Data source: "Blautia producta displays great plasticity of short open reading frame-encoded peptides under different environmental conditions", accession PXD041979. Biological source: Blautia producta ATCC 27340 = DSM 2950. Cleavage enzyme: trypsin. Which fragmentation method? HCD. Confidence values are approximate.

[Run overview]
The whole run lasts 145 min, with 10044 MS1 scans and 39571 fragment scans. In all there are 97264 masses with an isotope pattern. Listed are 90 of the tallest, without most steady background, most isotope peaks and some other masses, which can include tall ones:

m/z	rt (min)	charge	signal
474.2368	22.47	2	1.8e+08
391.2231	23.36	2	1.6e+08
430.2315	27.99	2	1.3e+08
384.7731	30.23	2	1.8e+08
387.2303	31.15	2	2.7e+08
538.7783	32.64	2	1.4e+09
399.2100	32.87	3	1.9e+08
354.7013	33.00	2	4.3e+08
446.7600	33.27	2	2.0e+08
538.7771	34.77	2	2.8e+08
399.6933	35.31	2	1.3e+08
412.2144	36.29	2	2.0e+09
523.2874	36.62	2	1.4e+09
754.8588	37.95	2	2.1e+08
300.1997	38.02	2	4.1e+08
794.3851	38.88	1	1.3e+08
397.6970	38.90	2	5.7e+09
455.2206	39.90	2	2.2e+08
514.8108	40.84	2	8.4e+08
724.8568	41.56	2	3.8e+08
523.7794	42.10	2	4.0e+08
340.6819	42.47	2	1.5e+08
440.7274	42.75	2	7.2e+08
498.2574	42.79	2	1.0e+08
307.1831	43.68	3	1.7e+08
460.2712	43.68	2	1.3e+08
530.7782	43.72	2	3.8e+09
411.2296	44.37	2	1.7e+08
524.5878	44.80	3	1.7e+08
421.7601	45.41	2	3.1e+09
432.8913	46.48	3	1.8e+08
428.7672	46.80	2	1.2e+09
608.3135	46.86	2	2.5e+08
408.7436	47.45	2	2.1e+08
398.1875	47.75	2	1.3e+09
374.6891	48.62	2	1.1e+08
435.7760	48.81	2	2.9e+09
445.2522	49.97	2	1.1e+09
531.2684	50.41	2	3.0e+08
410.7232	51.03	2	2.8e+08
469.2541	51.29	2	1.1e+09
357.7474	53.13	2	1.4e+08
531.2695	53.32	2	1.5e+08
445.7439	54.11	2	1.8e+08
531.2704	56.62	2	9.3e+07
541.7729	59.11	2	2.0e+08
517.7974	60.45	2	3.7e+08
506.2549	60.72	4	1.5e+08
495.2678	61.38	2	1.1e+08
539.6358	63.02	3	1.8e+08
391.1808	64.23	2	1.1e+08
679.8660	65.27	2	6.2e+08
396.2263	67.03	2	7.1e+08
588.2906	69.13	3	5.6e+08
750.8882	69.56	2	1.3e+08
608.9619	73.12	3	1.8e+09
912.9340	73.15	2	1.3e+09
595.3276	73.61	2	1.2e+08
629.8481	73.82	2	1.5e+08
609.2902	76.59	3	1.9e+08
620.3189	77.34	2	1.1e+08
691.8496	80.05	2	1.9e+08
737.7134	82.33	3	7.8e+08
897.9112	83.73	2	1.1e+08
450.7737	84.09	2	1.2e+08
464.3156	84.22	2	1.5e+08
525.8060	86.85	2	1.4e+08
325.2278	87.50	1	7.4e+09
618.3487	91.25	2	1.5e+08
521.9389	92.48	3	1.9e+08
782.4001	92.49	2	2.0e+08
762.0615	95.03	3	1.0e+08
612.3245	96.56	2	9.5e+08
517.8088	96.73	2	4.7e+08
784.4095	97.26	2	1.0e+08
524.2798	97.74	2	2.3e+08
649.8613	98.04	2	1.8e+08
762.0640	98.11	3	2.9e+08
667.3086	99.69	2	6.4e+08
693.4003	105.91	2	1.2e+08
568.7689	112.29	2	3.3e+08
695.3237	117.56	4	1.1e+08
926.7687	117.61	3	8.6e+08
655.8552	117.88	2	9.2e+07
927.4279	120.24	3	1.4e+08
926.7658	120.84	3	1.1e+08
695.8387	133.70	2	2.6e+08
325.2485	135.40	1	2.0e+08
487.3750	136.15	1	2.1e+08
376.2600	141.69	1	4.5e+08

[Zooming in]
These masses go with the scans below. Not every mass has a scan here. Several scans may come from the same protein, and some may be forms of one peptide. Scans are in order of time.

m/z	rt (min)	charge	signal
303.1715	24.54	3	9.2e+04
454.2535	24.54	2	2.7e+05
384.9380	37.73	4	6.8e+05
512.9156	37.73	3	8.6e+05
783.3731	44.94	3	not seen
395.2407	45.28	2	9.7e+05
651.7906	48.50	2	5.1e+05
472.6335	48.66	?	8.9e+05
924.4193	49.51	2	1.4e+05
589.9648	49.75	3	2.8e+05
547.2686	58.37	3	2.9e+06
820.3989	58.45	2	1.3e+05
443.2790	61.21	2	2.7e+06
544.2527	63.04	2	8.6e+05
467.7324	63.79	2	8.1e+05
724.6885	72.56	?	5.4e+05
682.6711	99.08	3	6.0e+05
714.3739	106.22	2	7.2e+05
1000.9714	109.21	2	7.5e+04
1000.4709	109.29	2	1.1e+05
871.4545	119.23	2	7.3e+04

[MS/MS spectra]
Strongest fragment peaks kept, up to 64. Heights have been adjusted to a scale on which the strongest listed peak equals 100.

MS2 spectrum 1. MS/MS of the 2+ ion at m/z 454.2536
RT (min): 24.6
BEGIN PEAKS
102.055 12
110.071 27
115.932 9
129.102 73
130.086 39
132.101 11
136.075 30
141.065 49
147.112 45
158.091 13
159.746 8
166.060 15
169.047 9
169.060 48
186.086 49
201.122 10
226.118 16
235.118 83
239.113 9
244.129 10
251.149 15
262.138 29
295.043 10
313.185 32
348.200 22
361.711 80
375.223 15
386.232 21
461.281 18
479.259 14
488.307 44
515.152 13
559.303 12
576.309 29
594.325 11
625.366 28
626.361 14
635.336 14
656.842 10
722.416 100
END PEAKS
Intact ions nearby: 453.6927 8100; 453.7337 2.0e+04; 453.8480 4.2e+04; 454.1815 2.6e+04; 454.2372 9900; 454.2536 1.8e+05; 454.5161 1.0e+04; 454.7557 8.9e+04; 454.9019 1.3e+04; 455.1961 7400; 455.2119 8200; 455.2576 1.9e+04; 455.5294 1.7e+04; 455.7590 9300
First choice: ANPHILDK
Estimated probability: 98%
From: Ribosome-recycling factor (frr, A0ABX6J528)
Explained peaks:
immonium H: 110.071
y1-18: 129.102
y1-17: 130.086
y1: 147.112
a2: 158.091
b2-17: 169.060
b2: 186.086
internal-PH: 235.118
y2-18: 244.129
internal-HI: 251.149
y2: 262.138
y5^2+: 313.185
internal-PHI: 348.200
y6^2+: 361.711
y3: 375.223
internal-PHIL: 461.281
internal-HILD: 479.259
y4: 488.307
internal-PHILD: 576.309
y5: 625.366
y6: 722.416

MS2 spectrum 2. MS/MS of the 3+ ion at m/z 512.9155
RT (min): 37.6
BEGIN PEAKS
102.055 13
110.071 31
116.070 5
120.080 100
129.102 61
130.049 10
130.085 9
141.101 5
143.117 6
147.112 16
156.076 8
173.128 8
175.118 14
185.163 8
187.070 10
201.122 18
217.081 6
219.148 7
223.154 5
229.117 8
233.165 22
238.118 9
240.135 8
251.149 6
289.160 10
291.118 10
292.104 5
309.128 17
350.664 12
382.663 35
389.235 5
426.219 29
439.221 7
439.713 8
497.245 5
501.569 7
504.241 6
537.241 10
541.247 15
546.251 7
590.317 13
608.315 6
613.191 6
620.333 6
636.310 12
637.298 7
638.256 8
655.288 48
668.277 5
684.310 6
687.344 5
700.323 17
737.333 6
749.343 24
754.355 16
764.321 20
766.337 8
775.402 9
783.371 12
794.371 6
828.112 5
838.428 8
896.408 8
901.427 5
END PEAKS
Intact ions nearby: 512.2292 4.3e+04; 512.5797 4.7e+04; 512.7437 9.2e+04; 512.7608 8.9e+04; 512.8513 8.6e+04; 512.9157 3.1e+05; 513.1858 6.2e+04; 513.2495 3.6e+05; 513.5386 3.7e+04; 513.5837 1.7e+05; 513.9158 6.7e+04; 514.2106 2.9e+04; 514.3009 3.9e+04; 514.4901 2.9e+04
First choice: GNHIDVFVNDHNR
Estimated probability: 99%
From: Cell wall hydrolase (GXM18_15210, A0ABX6J9D7)
Explained peaks:
immonium H: 110.071
immonium F: 120.080
y1: 175.118
internal-ID-28: 201.122
internal-HI-28: 223.154
internal-ID: 229.117
internal-HI: 251.149
y2: 289.160
b3-18: 291.118
b3-17: 292.104
b3: 309.128
y3: 426.219
b5: 537.241
y4: 541.247
a6: 608.315
b6: 636.310
y5-17: 638.256
y5: 655.288
y6-17: 737.333
y6: 754.355
b7-17: 766.337
b7: 783.371
y7: 901.427

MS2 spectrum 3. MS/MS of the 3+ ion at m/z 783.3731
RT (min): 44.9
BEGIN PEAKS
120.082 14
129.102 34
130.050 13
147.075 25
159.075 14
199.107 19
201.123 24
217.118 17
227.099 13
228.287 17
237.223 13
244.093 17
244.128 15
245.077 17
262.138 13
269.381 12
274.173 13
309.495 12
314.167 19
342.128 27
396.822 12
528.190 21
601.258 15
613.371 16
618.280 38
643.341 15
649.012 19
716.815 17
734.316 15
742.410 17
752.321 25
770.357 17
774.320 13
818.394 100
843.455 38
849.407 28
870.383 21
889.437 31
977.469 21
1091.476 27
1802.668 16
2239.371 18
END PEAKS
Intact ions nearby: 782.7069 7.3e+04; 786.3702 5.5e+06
First choice: VGTNKIETPEDADSASINNQDK via the M+2 peak
Estimated probability: 90%
From: Cell wall hydrolase (GXM18_15210, A0ABX6J9D7)
Explained peaks:
a2: 129.102
internal-GT: 159.075
internal-TP: 199.107
internal-SI: 201.123
internal-PE: 227.099
internal-QD: 244.093
y2-18: 244.128
internal-ED: 245.077
y2: 262.138
internal-PED: 342.128
internal-PEDAD: 528.190
y5-17: 601.258
b6: 613.371
y5: 618.280
b7: 742.410
y14^2+: 752.321
y7: 818.394
b8: 843.455
y8: 889.437
y10: 1091.476

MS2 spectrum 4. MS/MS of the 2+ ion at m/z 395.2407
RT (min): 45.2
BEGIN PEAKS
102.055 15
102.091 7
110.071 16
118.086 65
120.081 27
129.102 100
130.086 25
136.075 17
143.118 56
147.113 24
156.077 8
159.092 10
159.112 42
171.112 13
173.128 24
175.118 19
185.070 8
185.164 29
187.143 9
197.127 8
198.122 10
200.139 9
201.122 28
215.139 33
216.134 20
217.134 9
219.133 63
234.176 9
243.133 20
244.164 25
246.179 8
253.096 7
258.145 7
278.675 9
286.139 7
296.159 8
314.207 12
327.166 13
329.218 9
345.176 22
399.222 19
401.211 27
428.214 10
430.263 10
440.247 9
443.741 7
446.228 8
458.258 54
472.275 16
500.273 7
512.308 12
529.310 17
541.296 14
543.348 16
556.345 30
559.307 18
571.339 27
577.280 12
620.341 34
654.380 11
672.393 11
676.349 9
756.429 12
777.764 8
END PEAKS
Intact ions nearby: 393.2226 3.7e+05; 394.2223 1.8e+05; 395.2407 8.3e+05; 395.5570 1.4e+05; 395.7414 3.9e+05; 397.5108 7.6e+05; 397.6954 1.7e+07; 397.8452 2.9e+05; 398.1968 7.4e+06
First choice: SKEILTV
Estimated probability: 99%
From: Ribosome-recycling factor (frr, A0ABX6J528)
Explained peaks:
immonium E: 102.055
y1: 118.086
b2-18: 198.122
y2-18: 201.122
b2: 216.134
y2: 219.133
y3-18: 314.207
b3-18: 327.166
b3: 345.176
a4: 430.263
b4-18: 440.247
b4: 458.258
a5: 543.348
b5: 571.339
b6-18: 654.380
b6: 672.393

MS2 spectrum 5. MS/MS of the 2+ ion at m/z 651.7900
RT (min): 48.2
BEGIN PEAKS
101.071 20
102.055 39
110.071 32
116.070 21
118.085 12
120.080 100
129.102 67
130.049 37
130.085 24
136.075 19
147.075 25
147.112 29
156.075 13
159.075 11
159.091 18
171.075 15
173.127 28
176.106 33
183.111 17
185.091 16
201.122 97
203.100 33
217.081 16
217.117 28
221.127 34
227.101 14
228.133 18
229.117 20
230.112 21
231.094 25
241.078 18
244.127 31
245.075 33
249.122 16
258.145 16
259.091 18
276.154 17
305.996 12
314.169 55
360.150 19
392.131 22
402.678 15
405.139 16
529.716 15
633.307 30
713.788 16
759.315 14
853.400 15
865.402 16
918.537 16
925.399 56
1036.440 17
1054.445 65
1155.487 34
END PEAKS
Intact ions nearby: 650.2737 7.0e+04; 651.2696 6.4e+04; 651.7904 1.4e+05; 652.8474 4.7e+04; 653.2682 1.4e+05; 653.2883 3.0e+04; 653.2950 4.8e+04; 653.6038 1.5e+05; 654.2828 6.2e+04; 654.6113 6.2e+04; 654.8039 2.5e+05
First choice: FTEYEVEEEK
Estimated probability: 95%
From: Uncharacterized protein (GXM18_12415, A0ABX6JAC6)
Explained peaks:
immonium E: 102.055
immonium F: 120.080
y1-18: 129.102
y1-17: 130.085
immonium Y: 136.075
y1: 147.112
a2: 221.127
b2: 249.122
y2-18: 258.145
y2: 276.154
b3-18: 360.150
y5: 633.307
y7: 925.399
y8-18: 1036.440
y8: 1054.445
y9: 1155.487

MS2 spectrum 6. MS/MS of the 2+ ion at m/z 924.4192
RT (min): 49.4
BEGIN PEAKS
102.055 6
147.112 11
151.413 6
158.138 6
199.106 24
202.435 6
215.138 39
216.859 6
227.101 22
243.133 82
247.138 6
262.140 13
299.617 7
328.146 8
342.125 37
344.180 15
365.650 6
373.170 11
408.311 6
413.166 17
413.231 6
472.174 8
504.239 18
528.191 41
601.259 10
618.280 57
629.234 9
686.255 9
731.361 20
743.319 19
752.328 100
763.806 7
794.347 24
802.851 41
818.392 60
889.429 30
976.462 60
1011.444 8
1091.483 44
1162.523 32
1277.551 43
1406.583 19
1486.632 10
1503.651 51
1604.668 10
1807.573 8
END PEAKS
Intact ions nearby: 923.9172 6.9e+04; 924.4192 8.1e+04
First choice: IETPEDADSASINNQDK via the M+1 peak
Estimated probability: 99%
From: Cell wall hydrolase (GXM18_15210, A0ABX6J9D7)
Explained peaks:
immonium E: 102.055
y1: 147.112
internal-TP: 199.106
a2: 215.138
internal-PE: 227.101
b2: 243.133
y2: 262.140
internal-ETP: 328.146
internal-PED: 342.125
b3: 344.180
y3-17: 373.170
internal-PEDA: 413.166
internal-NNQD: 472.174
y4: 504.239
internal-PEDAD: 528.191
y5-17: 601.259
y5: 618.280
y6: 731.361
y14-18^2+: 743.319
y14^2+: 752.328
y15^2+: 802.851
y7: 818.392
y8: 889.429
y9: 976.462
y10: 1091.483
y11: 1162.523
y12: 1277.551
y13: 1406.583
y14-17: 1486.632
y14: 1503.651

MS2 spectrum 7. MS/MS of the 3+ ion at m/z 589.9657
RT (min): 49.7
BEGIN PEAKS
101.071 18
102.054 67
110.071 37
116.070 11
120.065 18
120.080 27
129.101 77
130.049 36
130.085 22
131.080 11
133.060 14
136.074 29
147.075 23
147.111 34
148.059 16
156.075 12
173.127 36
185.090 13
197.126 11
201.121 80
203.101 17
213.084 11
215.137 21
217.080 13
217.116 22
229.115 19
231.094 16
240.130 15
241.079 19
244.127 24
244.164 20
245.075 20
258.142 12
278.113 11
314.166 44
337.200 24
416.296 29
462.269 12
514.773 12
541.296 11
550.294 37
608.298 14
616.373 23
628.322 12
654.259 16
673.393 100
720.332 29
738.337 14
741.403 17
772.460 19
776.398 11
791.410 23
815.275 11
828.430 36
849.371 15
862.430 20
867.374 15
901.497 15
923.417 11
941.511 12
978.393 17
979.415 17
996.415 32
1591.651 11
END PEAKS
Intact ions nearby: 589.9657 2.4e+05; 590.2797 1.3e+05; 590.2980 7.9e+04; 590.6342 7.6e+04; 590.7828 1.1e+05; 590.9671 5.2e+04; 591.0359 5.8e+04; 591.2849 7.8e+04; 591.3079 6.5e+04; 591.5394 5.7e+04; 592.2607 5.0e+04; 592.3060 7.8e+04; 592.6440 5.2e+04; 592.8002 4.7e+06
First choice: ETEHQLEEVGAELRK
Estimated probability: 99%
From: Ketol-acid reductoisomerase (NADP(+)) (ilvC, A0ABX6J7S5)
Explained peaks:
immonium Q: 101.071
a1: 102.054
immonium H: 110.071
y1-18: 129.101
y1-17: 130.085
y1: 147.111
a2: 203.101
b2-18: 213.084
b2: 231.094
internal-AEL: 314.166
y6^2+: 337.200
y3: 416.296
y5: 616.373
y6: 673.393
b6-18: 720.332
b6: 738.337
y7: 772.460
b7-18: 849.371
b7: 867.374
y8: 901.497
b8: 996.415

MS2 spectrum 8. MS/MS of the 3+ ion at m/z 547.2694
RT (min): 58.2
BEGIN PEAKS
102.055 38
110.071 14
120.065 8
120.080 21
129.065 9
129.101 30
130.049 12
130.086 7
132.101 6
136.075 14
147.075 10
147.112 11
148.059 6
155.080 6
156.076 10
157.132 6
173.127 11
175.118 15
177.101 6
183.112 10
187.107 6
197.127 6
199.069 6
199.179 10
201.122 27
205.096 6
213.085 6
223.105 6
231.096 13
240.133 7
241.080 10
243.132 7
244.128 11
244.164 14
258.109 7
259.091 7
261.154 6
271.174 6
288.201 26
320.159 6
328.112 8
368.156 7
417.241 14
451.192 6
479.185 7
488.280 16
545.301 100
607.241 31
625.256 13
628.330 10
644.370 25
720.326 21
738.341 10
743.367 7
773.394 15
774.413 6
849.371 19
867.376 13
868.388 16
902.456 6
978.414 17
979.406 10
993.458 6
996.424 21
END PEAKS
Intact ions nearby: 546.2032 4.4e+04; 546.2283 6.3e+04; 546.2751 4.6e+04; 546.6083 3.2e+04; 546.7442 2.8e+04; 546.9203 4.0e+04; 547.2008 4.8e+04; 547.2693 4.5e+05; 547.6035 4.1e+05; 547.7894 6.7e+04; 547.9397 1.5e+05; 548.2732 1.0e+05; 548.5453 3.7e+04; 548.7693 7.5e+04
Relative to scan 7, the neutral mass is about 128.09 Da lighter. Shared peaks include scan 7's b2, b6, b7 and b8. Moved by the same mass: scan 7's y3 to 288.201 (y2 here), y5 to 488.280 (y4 here), y6 to 545.301 (y5 here), y7 to 644.370 (y6 here).
First choice: ETEHQLEEVGAELR
Estimated probability: 99%
From: Ketol-acid reductoisomerase (NADP(+)) (ilvC, A0ABX6J7S5)
Explained peaks:
a1: 102.055
immonium H: 110.071
internal-GA: 129.065
y1: 175.118
b2-18: 213.085
b2: 231.096
internal-EE-18: 241.080
internal-LE: 243.132
internal-GAE: 258.109
internal-EE: 259.091
y2-17: 271.174
y2: 288.201
internal-TEH: 368.156
y3: 417.241
b4-18: 479.185
y4: 488.280
y5: 545.301
b5-18: 607.241
b5: 625.256
y6: 644.370
b6-18: 720.326
b6: 738.341
b7-18: 849.371
b7: 867.376
y8: 902.456
b8-18: 978.414
b8-17: 979.406
b8: 996.424

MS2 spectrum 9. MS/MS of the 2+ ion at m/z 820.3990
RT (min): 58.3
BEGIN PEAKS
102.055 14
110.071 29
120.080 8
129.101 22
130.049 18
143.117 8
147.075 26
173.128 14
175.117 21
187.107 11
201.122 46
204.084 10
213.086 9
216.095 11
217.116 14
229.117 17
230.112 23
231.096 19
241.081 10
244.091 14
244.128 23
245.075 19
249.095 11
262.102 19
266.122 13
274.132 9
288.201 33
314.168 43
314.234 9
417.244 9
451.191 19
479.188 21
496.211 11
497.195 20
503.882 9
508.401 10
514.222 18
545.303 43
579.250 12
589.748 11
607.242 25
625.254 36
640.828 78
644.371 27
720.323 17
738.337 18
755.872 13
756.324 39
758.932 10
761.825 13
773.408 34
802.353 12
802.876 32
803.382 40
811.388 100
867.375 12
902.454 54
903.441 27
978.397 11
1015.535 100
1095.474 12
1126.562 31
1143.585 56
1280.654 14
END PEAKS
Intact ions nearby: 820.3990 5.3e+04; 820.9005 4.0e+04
The same neutral mass as scan 8, at another charge and at about the same time. The peaks in common include scan 8's b6, b7, y1, y2, y3, y5, y6 and y8.
First choice: ETEHQLEEVGAELR
Estimated probability: 99%
From: Ketol-acid reductoisomerase (NADP(+)) (ilvC, A0ABX6J7S5)
Explained peaks:
a1: 102.055
immonium H: 110.071
y1: 175.117
internal-EV-28: 201.122
b2-18: 213.086
internal-EV: 229.117
b2: 231.096
internal-HQ: 266.122
y2: 288.201
internal-AEL: 314.168
y3: 417.244
b4-18: 479.188
internal-TEHQ: 496.211
b4: 497.195
y5: 545.303
b5-18: 607.242
b5: 625.254
y11^2+: 640.828
y6: 644.371
b6-18: 720.323
b6: 738.337
y13^2+: 755.872
y7: 773.408
precursor-18^2+: 811.388
b7: 867.375
y8: 902.454
b8-18: 978.397
y9: 1015.535
b9: 1095.474
y10-17: 1126.562
y10: 1143.585
y11: 1280.654

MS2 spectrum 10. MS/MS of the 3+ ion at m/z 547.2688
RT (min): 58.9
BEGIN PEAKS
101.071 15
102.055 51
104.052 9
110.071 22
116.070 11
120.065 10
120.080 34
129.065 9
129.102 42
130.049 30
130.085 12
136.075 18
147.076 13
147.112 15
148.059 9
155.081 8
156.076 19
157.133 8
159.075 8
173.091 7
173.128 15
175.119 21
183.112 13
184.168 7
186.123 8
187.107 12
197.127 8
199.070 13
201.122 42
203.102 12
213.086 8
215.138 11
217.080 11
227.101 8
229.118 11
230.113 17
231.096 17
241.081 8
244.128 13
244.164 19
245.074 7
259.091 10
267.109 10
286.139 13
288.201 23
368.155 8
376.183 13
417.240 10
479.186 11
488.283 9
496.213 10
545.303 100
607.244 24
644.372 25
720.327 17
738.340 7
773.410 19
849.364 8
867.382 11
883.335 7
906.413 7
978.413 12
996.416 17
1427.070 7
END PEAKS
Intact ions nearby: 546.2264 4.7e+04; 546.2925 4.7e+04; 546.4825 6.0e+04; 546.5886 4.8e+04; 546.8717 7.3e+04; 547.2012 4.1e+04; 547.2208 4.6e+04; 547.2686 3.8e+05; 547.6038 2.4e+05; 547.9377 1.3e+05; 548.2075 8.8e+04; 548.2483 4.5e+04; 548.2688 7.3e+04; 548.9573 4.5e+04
Same neutral mass as scan 9, at another charge. The peaks in common include scan 9's b6, b7, y1, y2, y3, y5, y6 and y7.
First choice: ETEHQLEEVGAELR
Estimated probability: 99%
From: Ketol-acid reductoisomerase (NADP(+)) (ilvC, A0ABX6J7S5)
Explained peaks:
immonium Q: 101.071
a1: 102.055
immonium H: 110.071
internal-GA: 129.065
y1: 175.119
internal-EV-28: 201.122
a2: 203.102
b2-18: 213.086
internal-EV: 229.118
b2: 231.096
internal-EE-18: 241.081
internal-EE: 259.091
internal-EH: 267.109
internal-EVG: 286.139
y2: 288.201
internal-TEH: 368.155
y3: 417.240
b4-18: 479.186
y4: 488.283
internal-TEHQ: 496.213
y5: 545.303
b5-18: 607.244
y6: 644.372
b6-18: 720.327
b6: 738.340
y7: 773.410
b7-18: 849.364
b7: 867.382
b8-18: 978.413
b8: 996.416

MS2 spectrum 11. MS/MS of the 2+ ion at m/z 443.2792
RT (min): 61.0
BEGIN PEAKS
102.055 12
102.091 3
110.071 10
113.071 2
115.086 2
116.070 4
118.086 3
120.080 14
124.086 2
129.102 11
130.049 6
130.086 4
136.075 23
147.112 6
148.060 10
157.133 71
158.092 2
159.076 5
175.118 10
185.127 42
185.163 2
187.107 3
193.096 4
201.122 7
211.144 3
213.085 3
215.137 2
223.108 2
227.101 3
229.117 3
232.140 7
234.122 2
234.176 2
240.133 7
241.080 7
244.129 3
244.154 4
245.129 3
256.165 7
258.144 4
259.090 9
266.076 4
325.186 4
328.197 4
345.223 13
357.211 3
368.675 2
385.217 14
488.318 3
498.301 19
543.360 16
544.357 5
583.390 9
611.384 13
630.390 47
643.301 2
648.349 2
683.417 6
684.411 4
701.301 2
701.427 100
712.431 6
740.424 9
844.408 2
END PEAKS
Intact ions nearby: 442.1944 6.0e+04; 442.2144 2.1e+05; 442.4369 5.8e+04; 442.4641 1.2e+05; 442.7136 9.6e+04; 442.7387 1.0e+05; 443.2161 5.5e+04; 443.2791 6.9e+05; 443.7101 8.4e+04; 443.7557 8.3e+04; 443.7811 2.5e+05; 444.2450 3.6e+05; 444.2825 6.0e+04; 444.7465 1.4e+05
First choice: ALASVVLGR
Estimated probability: 99%
From: Uncharacterized protein (GXM18_12415, A0ABX6JAC6)
Explained peaks:
a2: 157.133
y1-17: 158.092
internal-AS: 159.076
y1: 175.118
b2: 185.127
internal-SV: 187.107
y2: 232.140
internal-ASV-18: 240.133
b3: 256.165
internal-ASV: 258.144
b4-18: 325.186
y3-17: 328.197
y3: 345.223
internal-ASVV: 357.211
y5: 543.360
y6: 630.390
y7-18: 683.417
y7: 701.427

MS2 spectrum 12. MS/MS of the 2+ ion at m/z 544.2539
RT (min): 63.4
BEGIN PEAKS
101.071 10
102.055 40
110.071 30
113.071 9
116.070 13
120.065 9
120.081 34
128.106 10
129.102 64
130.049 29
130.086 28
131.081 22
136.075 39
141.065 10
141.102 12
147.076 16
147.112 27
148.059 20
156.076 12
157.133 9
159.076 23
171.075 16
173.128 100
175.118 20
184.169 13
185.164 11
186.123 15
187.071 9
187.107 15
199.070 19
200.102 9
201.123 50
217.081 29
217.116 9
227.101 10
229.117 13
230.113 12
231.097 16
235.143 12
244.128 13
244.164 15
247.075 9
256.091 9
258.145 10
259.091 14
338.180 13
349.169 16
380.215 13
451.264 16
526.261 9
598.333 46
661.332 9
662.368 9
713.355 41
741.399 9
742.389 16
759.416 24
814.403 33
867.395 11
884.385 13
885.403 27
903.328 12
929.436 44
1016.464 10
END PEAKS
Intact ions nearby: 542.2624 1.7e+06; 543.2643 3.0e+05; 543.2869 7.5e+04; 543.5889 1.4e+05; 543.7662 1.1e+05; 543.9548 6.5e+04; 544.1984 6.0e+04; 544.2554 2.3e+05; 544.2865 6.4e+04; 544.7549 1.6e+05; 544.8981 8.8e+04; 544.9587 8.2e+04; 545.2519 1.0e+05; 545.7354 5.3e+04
First choice: ASDTDFLYR
Estimated probability: 99%
From: Uncharacterized protein (GXM18_12415, A0ABX6JAC6)
Explained peaks:
immonium F: 120.081
a2: 131.081
immonium Y: 136.075
b2-18: 141.065
b2: 159.076
y1: 175.118
b3-18: 256.091
y2: 338.180
y3: 451.264
y4: 598.333
y5: 713.355
y6: 814.403
y7: 929.436
y8: 1016.464

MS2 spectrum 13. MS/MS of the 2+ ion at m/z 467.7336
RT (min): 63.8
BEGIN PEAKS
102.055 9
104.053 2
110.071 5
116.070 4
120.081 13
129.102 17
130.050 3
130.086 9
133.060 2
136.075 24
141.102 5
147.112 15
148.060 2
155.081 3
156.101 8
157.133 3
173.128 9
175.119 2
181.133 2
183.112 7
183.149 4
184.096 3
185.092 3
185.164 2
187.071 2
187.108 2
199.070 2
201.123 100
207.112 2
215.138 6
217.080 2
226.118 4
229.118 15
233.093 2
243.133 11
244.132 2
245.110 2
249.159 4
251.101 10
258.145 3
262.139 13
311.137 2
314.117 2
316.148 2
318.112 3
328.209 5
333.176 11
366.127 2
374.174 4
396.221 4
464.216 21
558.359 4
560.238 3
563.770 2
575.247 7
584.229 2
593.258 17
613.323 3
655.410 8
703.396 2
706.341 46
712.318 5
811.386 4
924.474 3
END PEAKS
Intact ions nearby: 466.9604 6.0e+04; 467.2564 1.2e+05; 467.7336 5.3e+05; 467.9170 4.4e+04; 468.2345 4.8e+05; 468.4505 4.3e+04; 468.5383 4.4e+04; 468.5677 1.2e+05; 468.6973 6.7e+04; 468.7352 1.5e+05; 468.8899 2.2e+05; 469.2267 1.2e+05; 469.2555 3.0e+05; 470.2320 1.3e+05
First choice: DIIEMADK
Estimated probability: 90%
From: Uncharacterized protein (GXM18_12415, A0ABX6JAC6)
Explained peaks:
immonium E: 102.055
immonium M: 104.053
y1-18: 129.102
y1-17: 130.086
y1: 147.112
internal-AD: 187.071
a2: 201.123
internal-IE-28: 215.138
b2: 229.118
internal-IE: 243.133
y2-17: 245.110
y2: 262.139
y3-17: 316.148
internal-MAD: 318.112
y3: 333.176
internal-IEM: 374.174
y4: 464.216
y5-18: 575.247
y5: 593.258
y6: 706.341

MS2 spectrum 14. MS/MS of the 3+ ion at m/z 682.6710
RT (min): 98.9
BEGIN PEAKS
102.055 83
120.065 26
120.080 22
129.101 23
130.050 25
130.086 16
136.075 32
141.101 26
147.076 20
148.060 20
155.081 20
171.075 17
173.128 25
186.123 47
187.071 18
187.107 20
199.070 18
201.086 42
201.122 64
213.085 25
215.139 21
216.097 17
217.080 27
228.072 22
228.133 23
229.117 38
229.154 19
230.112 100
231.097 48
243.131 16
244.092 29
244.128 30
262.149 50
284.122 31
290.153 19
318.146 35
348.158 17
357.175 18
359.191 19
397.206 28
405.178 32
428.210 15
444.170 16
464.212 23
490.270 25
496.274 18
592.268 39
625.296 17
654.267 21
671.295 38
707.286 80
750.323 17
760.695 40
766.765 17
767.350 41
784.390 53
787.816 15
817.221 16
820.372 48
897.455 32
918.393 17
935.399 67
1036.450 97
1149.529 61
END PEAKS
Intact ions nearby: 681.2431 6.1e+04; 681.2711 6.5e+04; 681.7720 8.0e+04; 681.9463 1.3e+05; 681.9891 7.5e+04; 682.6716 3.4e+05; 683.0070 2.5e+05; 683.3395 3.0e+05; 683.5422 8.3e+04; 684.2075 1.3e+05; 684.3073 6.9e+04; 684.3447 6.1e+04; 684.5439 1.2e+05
First choice: INEAENILLTDIDQSDSR
Estimated probability: 99%
From: Uncharacterized protein (GXM18_12415, A0ABX6JAC6)
Explained peaks:
immonium E: 102.055
b2: 228.133
y2: 262.149
b3: 357.175
b4: 428.210
internal-NEAE: 444.170
y4: 464.212
y5: 592.268
b6-17: 654.267
b6: 671.295
y6: 707.286
b7-17: 767.350
b7: 784.390
y7: 820.372
b8: 897.455
y8: 935.399
y9: 1036.450
y10: 1149.529

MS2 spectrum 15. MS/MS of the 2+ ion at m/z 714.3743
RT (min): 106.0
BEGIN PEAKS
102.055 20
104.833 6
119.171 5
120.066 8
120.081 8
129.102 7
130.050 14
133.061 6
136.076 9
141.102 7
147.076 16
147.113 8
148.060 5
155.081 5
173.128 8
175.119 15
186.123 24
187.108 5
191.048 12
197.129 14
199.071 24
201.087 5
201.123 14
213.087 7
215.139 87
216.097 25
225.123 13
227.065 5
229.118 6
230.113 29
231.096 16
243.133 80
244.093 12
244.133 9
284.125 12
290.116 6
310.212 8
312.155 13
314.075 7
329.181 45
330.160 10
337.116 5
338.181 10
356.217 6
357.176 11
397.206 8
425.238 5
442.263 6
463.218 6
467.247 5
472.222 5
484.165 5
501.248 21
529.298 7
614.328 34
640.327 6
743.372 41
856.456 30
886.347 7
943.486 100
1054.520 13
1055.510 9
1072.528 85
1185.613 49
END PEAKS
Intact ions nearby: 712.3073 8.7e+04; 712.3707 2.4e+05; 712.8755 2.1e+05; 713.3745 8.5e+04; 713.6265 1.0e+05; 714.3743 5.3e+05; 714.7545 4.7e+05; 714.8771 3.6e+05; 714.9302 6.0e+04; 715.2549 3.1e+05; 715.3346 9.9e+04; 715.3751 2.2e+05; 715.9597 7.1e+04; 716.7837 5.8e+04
First choice: ELLESLELYYR
Estimated probability: 99%
From: Uncharacterized protein (GXM18_15900, A0ABX6J9Z9)
Explained peaks:
a1: 102.055
immonium Y: 136.076
internal-SL-28: 173.128
y1: 175.119
internal-SL: 201.123
a2: 215.139
b2-18: 225.123
b2: 243.133
y2: 338.181
b3: 356.217
b4-18: 467.247
y3: 501.248
y4: 614.328
y5: 743.372
y6: 856.456
y7: 943.486
y8-18: 1054.520
y8-17: 1055.510
y8: 1072.528
y9: 1185.613

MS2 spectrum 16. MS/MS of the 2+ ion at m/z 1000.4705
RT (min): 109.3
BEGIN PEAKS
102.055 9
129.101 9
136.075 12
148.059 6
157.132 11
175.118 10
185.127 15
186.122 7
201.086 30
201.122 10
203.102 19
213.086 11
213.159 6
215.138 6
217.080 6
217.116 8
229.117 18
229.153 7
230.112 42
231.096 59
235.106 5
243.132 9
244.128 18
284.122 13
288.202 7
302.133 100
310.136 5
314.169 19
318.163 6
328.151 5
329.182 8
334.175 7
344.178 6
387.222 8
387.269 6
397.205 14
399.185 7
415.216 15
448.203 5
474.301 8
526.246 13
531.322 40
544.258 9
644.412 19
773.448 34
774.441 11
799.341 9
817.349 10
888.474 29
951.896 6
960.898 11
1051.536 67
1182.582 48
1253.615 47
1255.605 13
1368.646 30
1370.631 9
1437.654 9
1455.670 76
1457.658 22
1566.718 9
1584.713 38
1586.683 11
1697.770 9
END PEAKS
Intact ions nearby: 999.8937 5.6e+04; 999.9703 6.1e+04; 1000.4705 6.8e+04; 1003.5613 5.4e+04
First choice: TEALESDAMYDEIGSVLR via the M+1 peak
Estimated probability: 99%
From: Uncharacterized protein (GXM18_15900, A0ABX6J9Z9)
Explained peaks:
immonium E: 102.055
immonium Y: 136.075
internal-AL-28: 157.132
y1: 175.118
internal-AL: 185.127
internal-EA: 201.086
a2: 203.102
b2-18: 213.086
internal-VL: 213.159
internal-LE-28: 215.138
internal-ES: 217.080
b2: 231.096
internal-LE: 243.132
internal-GSV: 244.128
b3-18: 284.122
y2: 288.202
b3: 302.133
internal-EAL: 314.169
a4: 387.222
y3: 387.269
b4-18: 397.205
b4: 415.216
y4: 474.301
b5-18: 526.246
y5: 531.322
b5: 544.258
y6: 644.412
y7: 773.448
b8-18: 799.341
b8: 817.349
y8: 888.474
y9: 1051.536
y10: 1182.582
y11: 1253.615
y12: 1368.646
y13-18: 1437.654
y13: 1455.670
y14: 1584.713

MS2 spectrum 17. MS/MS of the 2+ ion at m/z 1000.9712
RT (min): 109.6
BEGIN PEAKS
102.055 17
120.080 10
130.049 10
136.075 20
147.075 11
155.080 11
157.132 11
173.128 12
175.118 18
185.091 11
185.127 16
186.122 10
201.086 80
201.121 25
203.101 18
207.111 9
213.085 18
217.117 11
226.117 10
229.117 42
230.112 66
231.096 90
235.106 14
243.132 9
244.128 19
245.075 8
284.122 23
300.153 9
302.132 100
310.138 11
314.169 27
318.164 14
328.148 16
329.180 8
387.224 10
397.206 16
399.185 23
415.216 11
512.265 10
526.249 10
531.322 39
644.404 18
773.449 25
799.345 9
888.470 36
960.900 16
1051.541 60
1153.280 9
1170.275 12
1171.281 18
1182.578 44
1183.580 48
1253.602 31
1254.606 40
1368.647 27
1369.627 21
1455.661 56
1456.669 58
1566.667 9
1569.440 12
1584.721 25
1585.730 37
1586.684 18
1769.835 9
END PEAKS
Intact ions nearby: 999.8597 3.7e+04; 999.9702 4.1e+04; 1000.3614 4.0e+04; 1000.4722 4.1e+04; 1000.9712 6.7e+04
First choice: TEALESDAMYDEIGSVLR via the M+2 peak
Estimated probability: 99%
From: Uncharacterized protein (GXM18_15900, A0ABX6J9Z9)
Explained peaks:
immonium E: 102.055
immonium Y: 136.075
internal-AL-28: 157.132
y1: 175.118
internal-AL: 185.127
internal-EA: 201.086
a2: 203.101
b2-18: 213.085
internal-GSV-18: 226.117
b2: 231.096
internal-LE: 243.132
internal-GSV: 244.128
internal-DE: 245.075
b3-18: 284.122
internal-EIG: 300.153
b3: 302.132
internal-EAL: 314.169
a4: 387.224
b4-18: 397.206
b4: 415.216
b5-18: 526.249
y5: 531.322
y6: 644.404
y7: 773.449
b8-18: 799.345
y8: 888.470
y9: 1051.541
y10: 1182.578
y10 M+1: 1183.580
y11: 1253.602
y11 M+1: 1254.606
y12: 1368.647
y13: 1455.661
y13 M+1: 1456.669
y14: 1584.721
y14 M+1: 1585.730

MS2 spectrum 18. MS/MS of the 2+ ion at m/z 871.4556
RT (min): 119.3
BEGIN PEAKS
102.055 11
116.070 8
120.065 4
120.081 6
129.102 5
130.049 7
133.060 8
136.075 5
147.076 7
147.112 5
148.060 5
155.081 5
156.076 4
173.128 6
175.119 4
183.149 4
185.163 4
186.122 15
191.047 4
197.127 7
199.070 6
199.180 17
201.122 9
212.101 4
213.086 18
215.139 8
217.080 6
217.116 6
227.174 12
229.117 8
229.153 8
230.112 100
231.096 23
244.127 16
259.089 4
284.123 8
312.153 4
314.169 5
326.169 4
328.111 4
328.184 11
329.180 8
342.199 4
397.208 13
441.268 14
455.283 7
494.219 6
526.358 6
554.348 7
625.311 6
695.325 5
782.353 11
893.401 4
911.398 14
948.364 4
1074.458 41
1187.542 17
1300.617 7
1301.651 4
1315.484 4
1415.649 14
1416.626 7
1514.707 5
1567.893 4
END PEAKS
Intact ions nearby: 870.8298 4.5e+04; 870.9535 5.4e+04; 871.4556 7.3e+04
First choice: LIVDLIYESGFQGMR via the M+1 peak
Estimated probability: 99%
From: Ketol-acid reductoisomerase (NADP(+)) (ilvC, A0ABX6J7S5)
Explained peaks:
immonium E: 102.055
immonium F: 120.081
immonium Y: 136.075
y1: 175.119
a2: 199.180
b2: 227.174
internal-IVD: 328.184
internal-DLI: 342.199
b4: 441.268
a5: 526.358
b5: 554.348
y6: 695.325
y7: 782.353
y8-18: 893.401
y8: 911.398
y9: 1074.458
y10: 1187.542
y11: 1300.617
y12: 1415.649
y13: 1514.707

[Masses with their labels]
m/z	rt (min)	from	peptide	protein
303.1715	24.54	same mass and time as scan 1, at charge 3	ANPHILDK	frr
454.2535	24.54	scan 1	ANPHILDK	frr
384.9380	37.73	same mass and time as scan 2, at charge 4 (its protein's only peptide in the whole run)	GNHIDVFVNDHNR	Cell wall hydrolase (A0ABX6J9D7) (rests on one peptide)
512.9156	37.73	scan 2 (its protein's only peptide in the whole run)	GNHIDVFVNDHNR	Cell wall hydrolase (A0ABX6J9D7) (rests on one peptide)
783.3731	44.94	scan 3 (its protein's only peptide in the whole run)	VGTNKIETPEDADSASINNQDK via the M+2 peak	Cell wall hydrolase (A0ABX6J9D7) (rests on one peptide)
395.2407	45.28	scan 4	SKEILTV	frr
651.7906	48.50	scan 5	FTEYEVEEEK	Uncharacterized protein (A0ABX6JAC6)
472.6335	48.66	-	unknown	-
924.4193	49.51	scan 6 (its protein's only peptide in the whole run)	IETPEDADSASINNQDK via the M+1 peak	Cell wall hydrolase (A0ABX6J9D7) (rests on one peptide)
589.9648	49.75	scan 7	ETEHQLEEVGAELRK	ilvC
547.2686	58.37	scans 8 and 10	ETEHQLEEVGAELR	ilvC
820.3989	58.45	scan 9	ETEHQLEEVGAELR	ilvC
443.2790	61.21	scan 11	ALASVVLGR	Uncharacterized protein (A0ABX6JAC6)
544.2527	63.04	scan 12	ASDTDFLYR	Uncharacterized protein (A0ABX6JAC6)
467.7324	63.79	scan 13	DIIEMADK	Uncharacterized protein (A0ABX6JAC6)
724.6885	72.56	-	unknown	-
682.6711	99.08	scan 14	INEAENILLTDIDQSDSR	Uncharacterized protein (A0ABX6JAC6)
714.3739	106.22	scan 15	ELLESLELYYR	Uncharacterized protein (A0ABX6J9Z9)
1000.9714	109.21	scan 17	TEALESDAMYDEIGSVLR via the M+2 peak	Uncharacterized protein (A0ABX6J9Z9)
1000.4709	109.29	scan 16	TEALESDAMYDEIGSVLR via the M+1 peak	Uncharacterized protein (A0ABX6J9Z9)
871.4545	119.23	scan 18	LIVDLIYESGFQGMR via the M+1 peak	ilvC

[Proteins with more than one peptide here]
- Scans 1 and 4: 2 peptides of Ribosome-recycling factor (frr, A0ABX6J528). These scans cover residues 33-40 and 179-185 of its 185 residues.
- Scans 2, 3 and 6: 3 peptides of Cell wall hydrolase (GXM18_15210, A0ABX6J9D7). These scans cover residues 32-53 and 677-689 of its 704 residues.
- Scans 5, 11, 12, 13 and 14: 5 peptides of Uncharacterized protein (GXM18_12415, A0ABX6JAC6). These scans cover residues 18-26, 28-54 and 57-74 of its 127 residues.
- Scans 7, 8, 9, 10 and 18: 3 peptides of Ketol-acid reductoisomerase (NADP(+)) (ilvC, A0ABX6J7S5). These scans cover residues 235-249 and 310-324 of its 337 residues.
- Scans 15, 16 and 17: 2 peptides of Uncharacterized protein (GXM18_15900, A0ABX6J9Z9). These scans cover residues 64-81 and 91-101 of its 118 residues.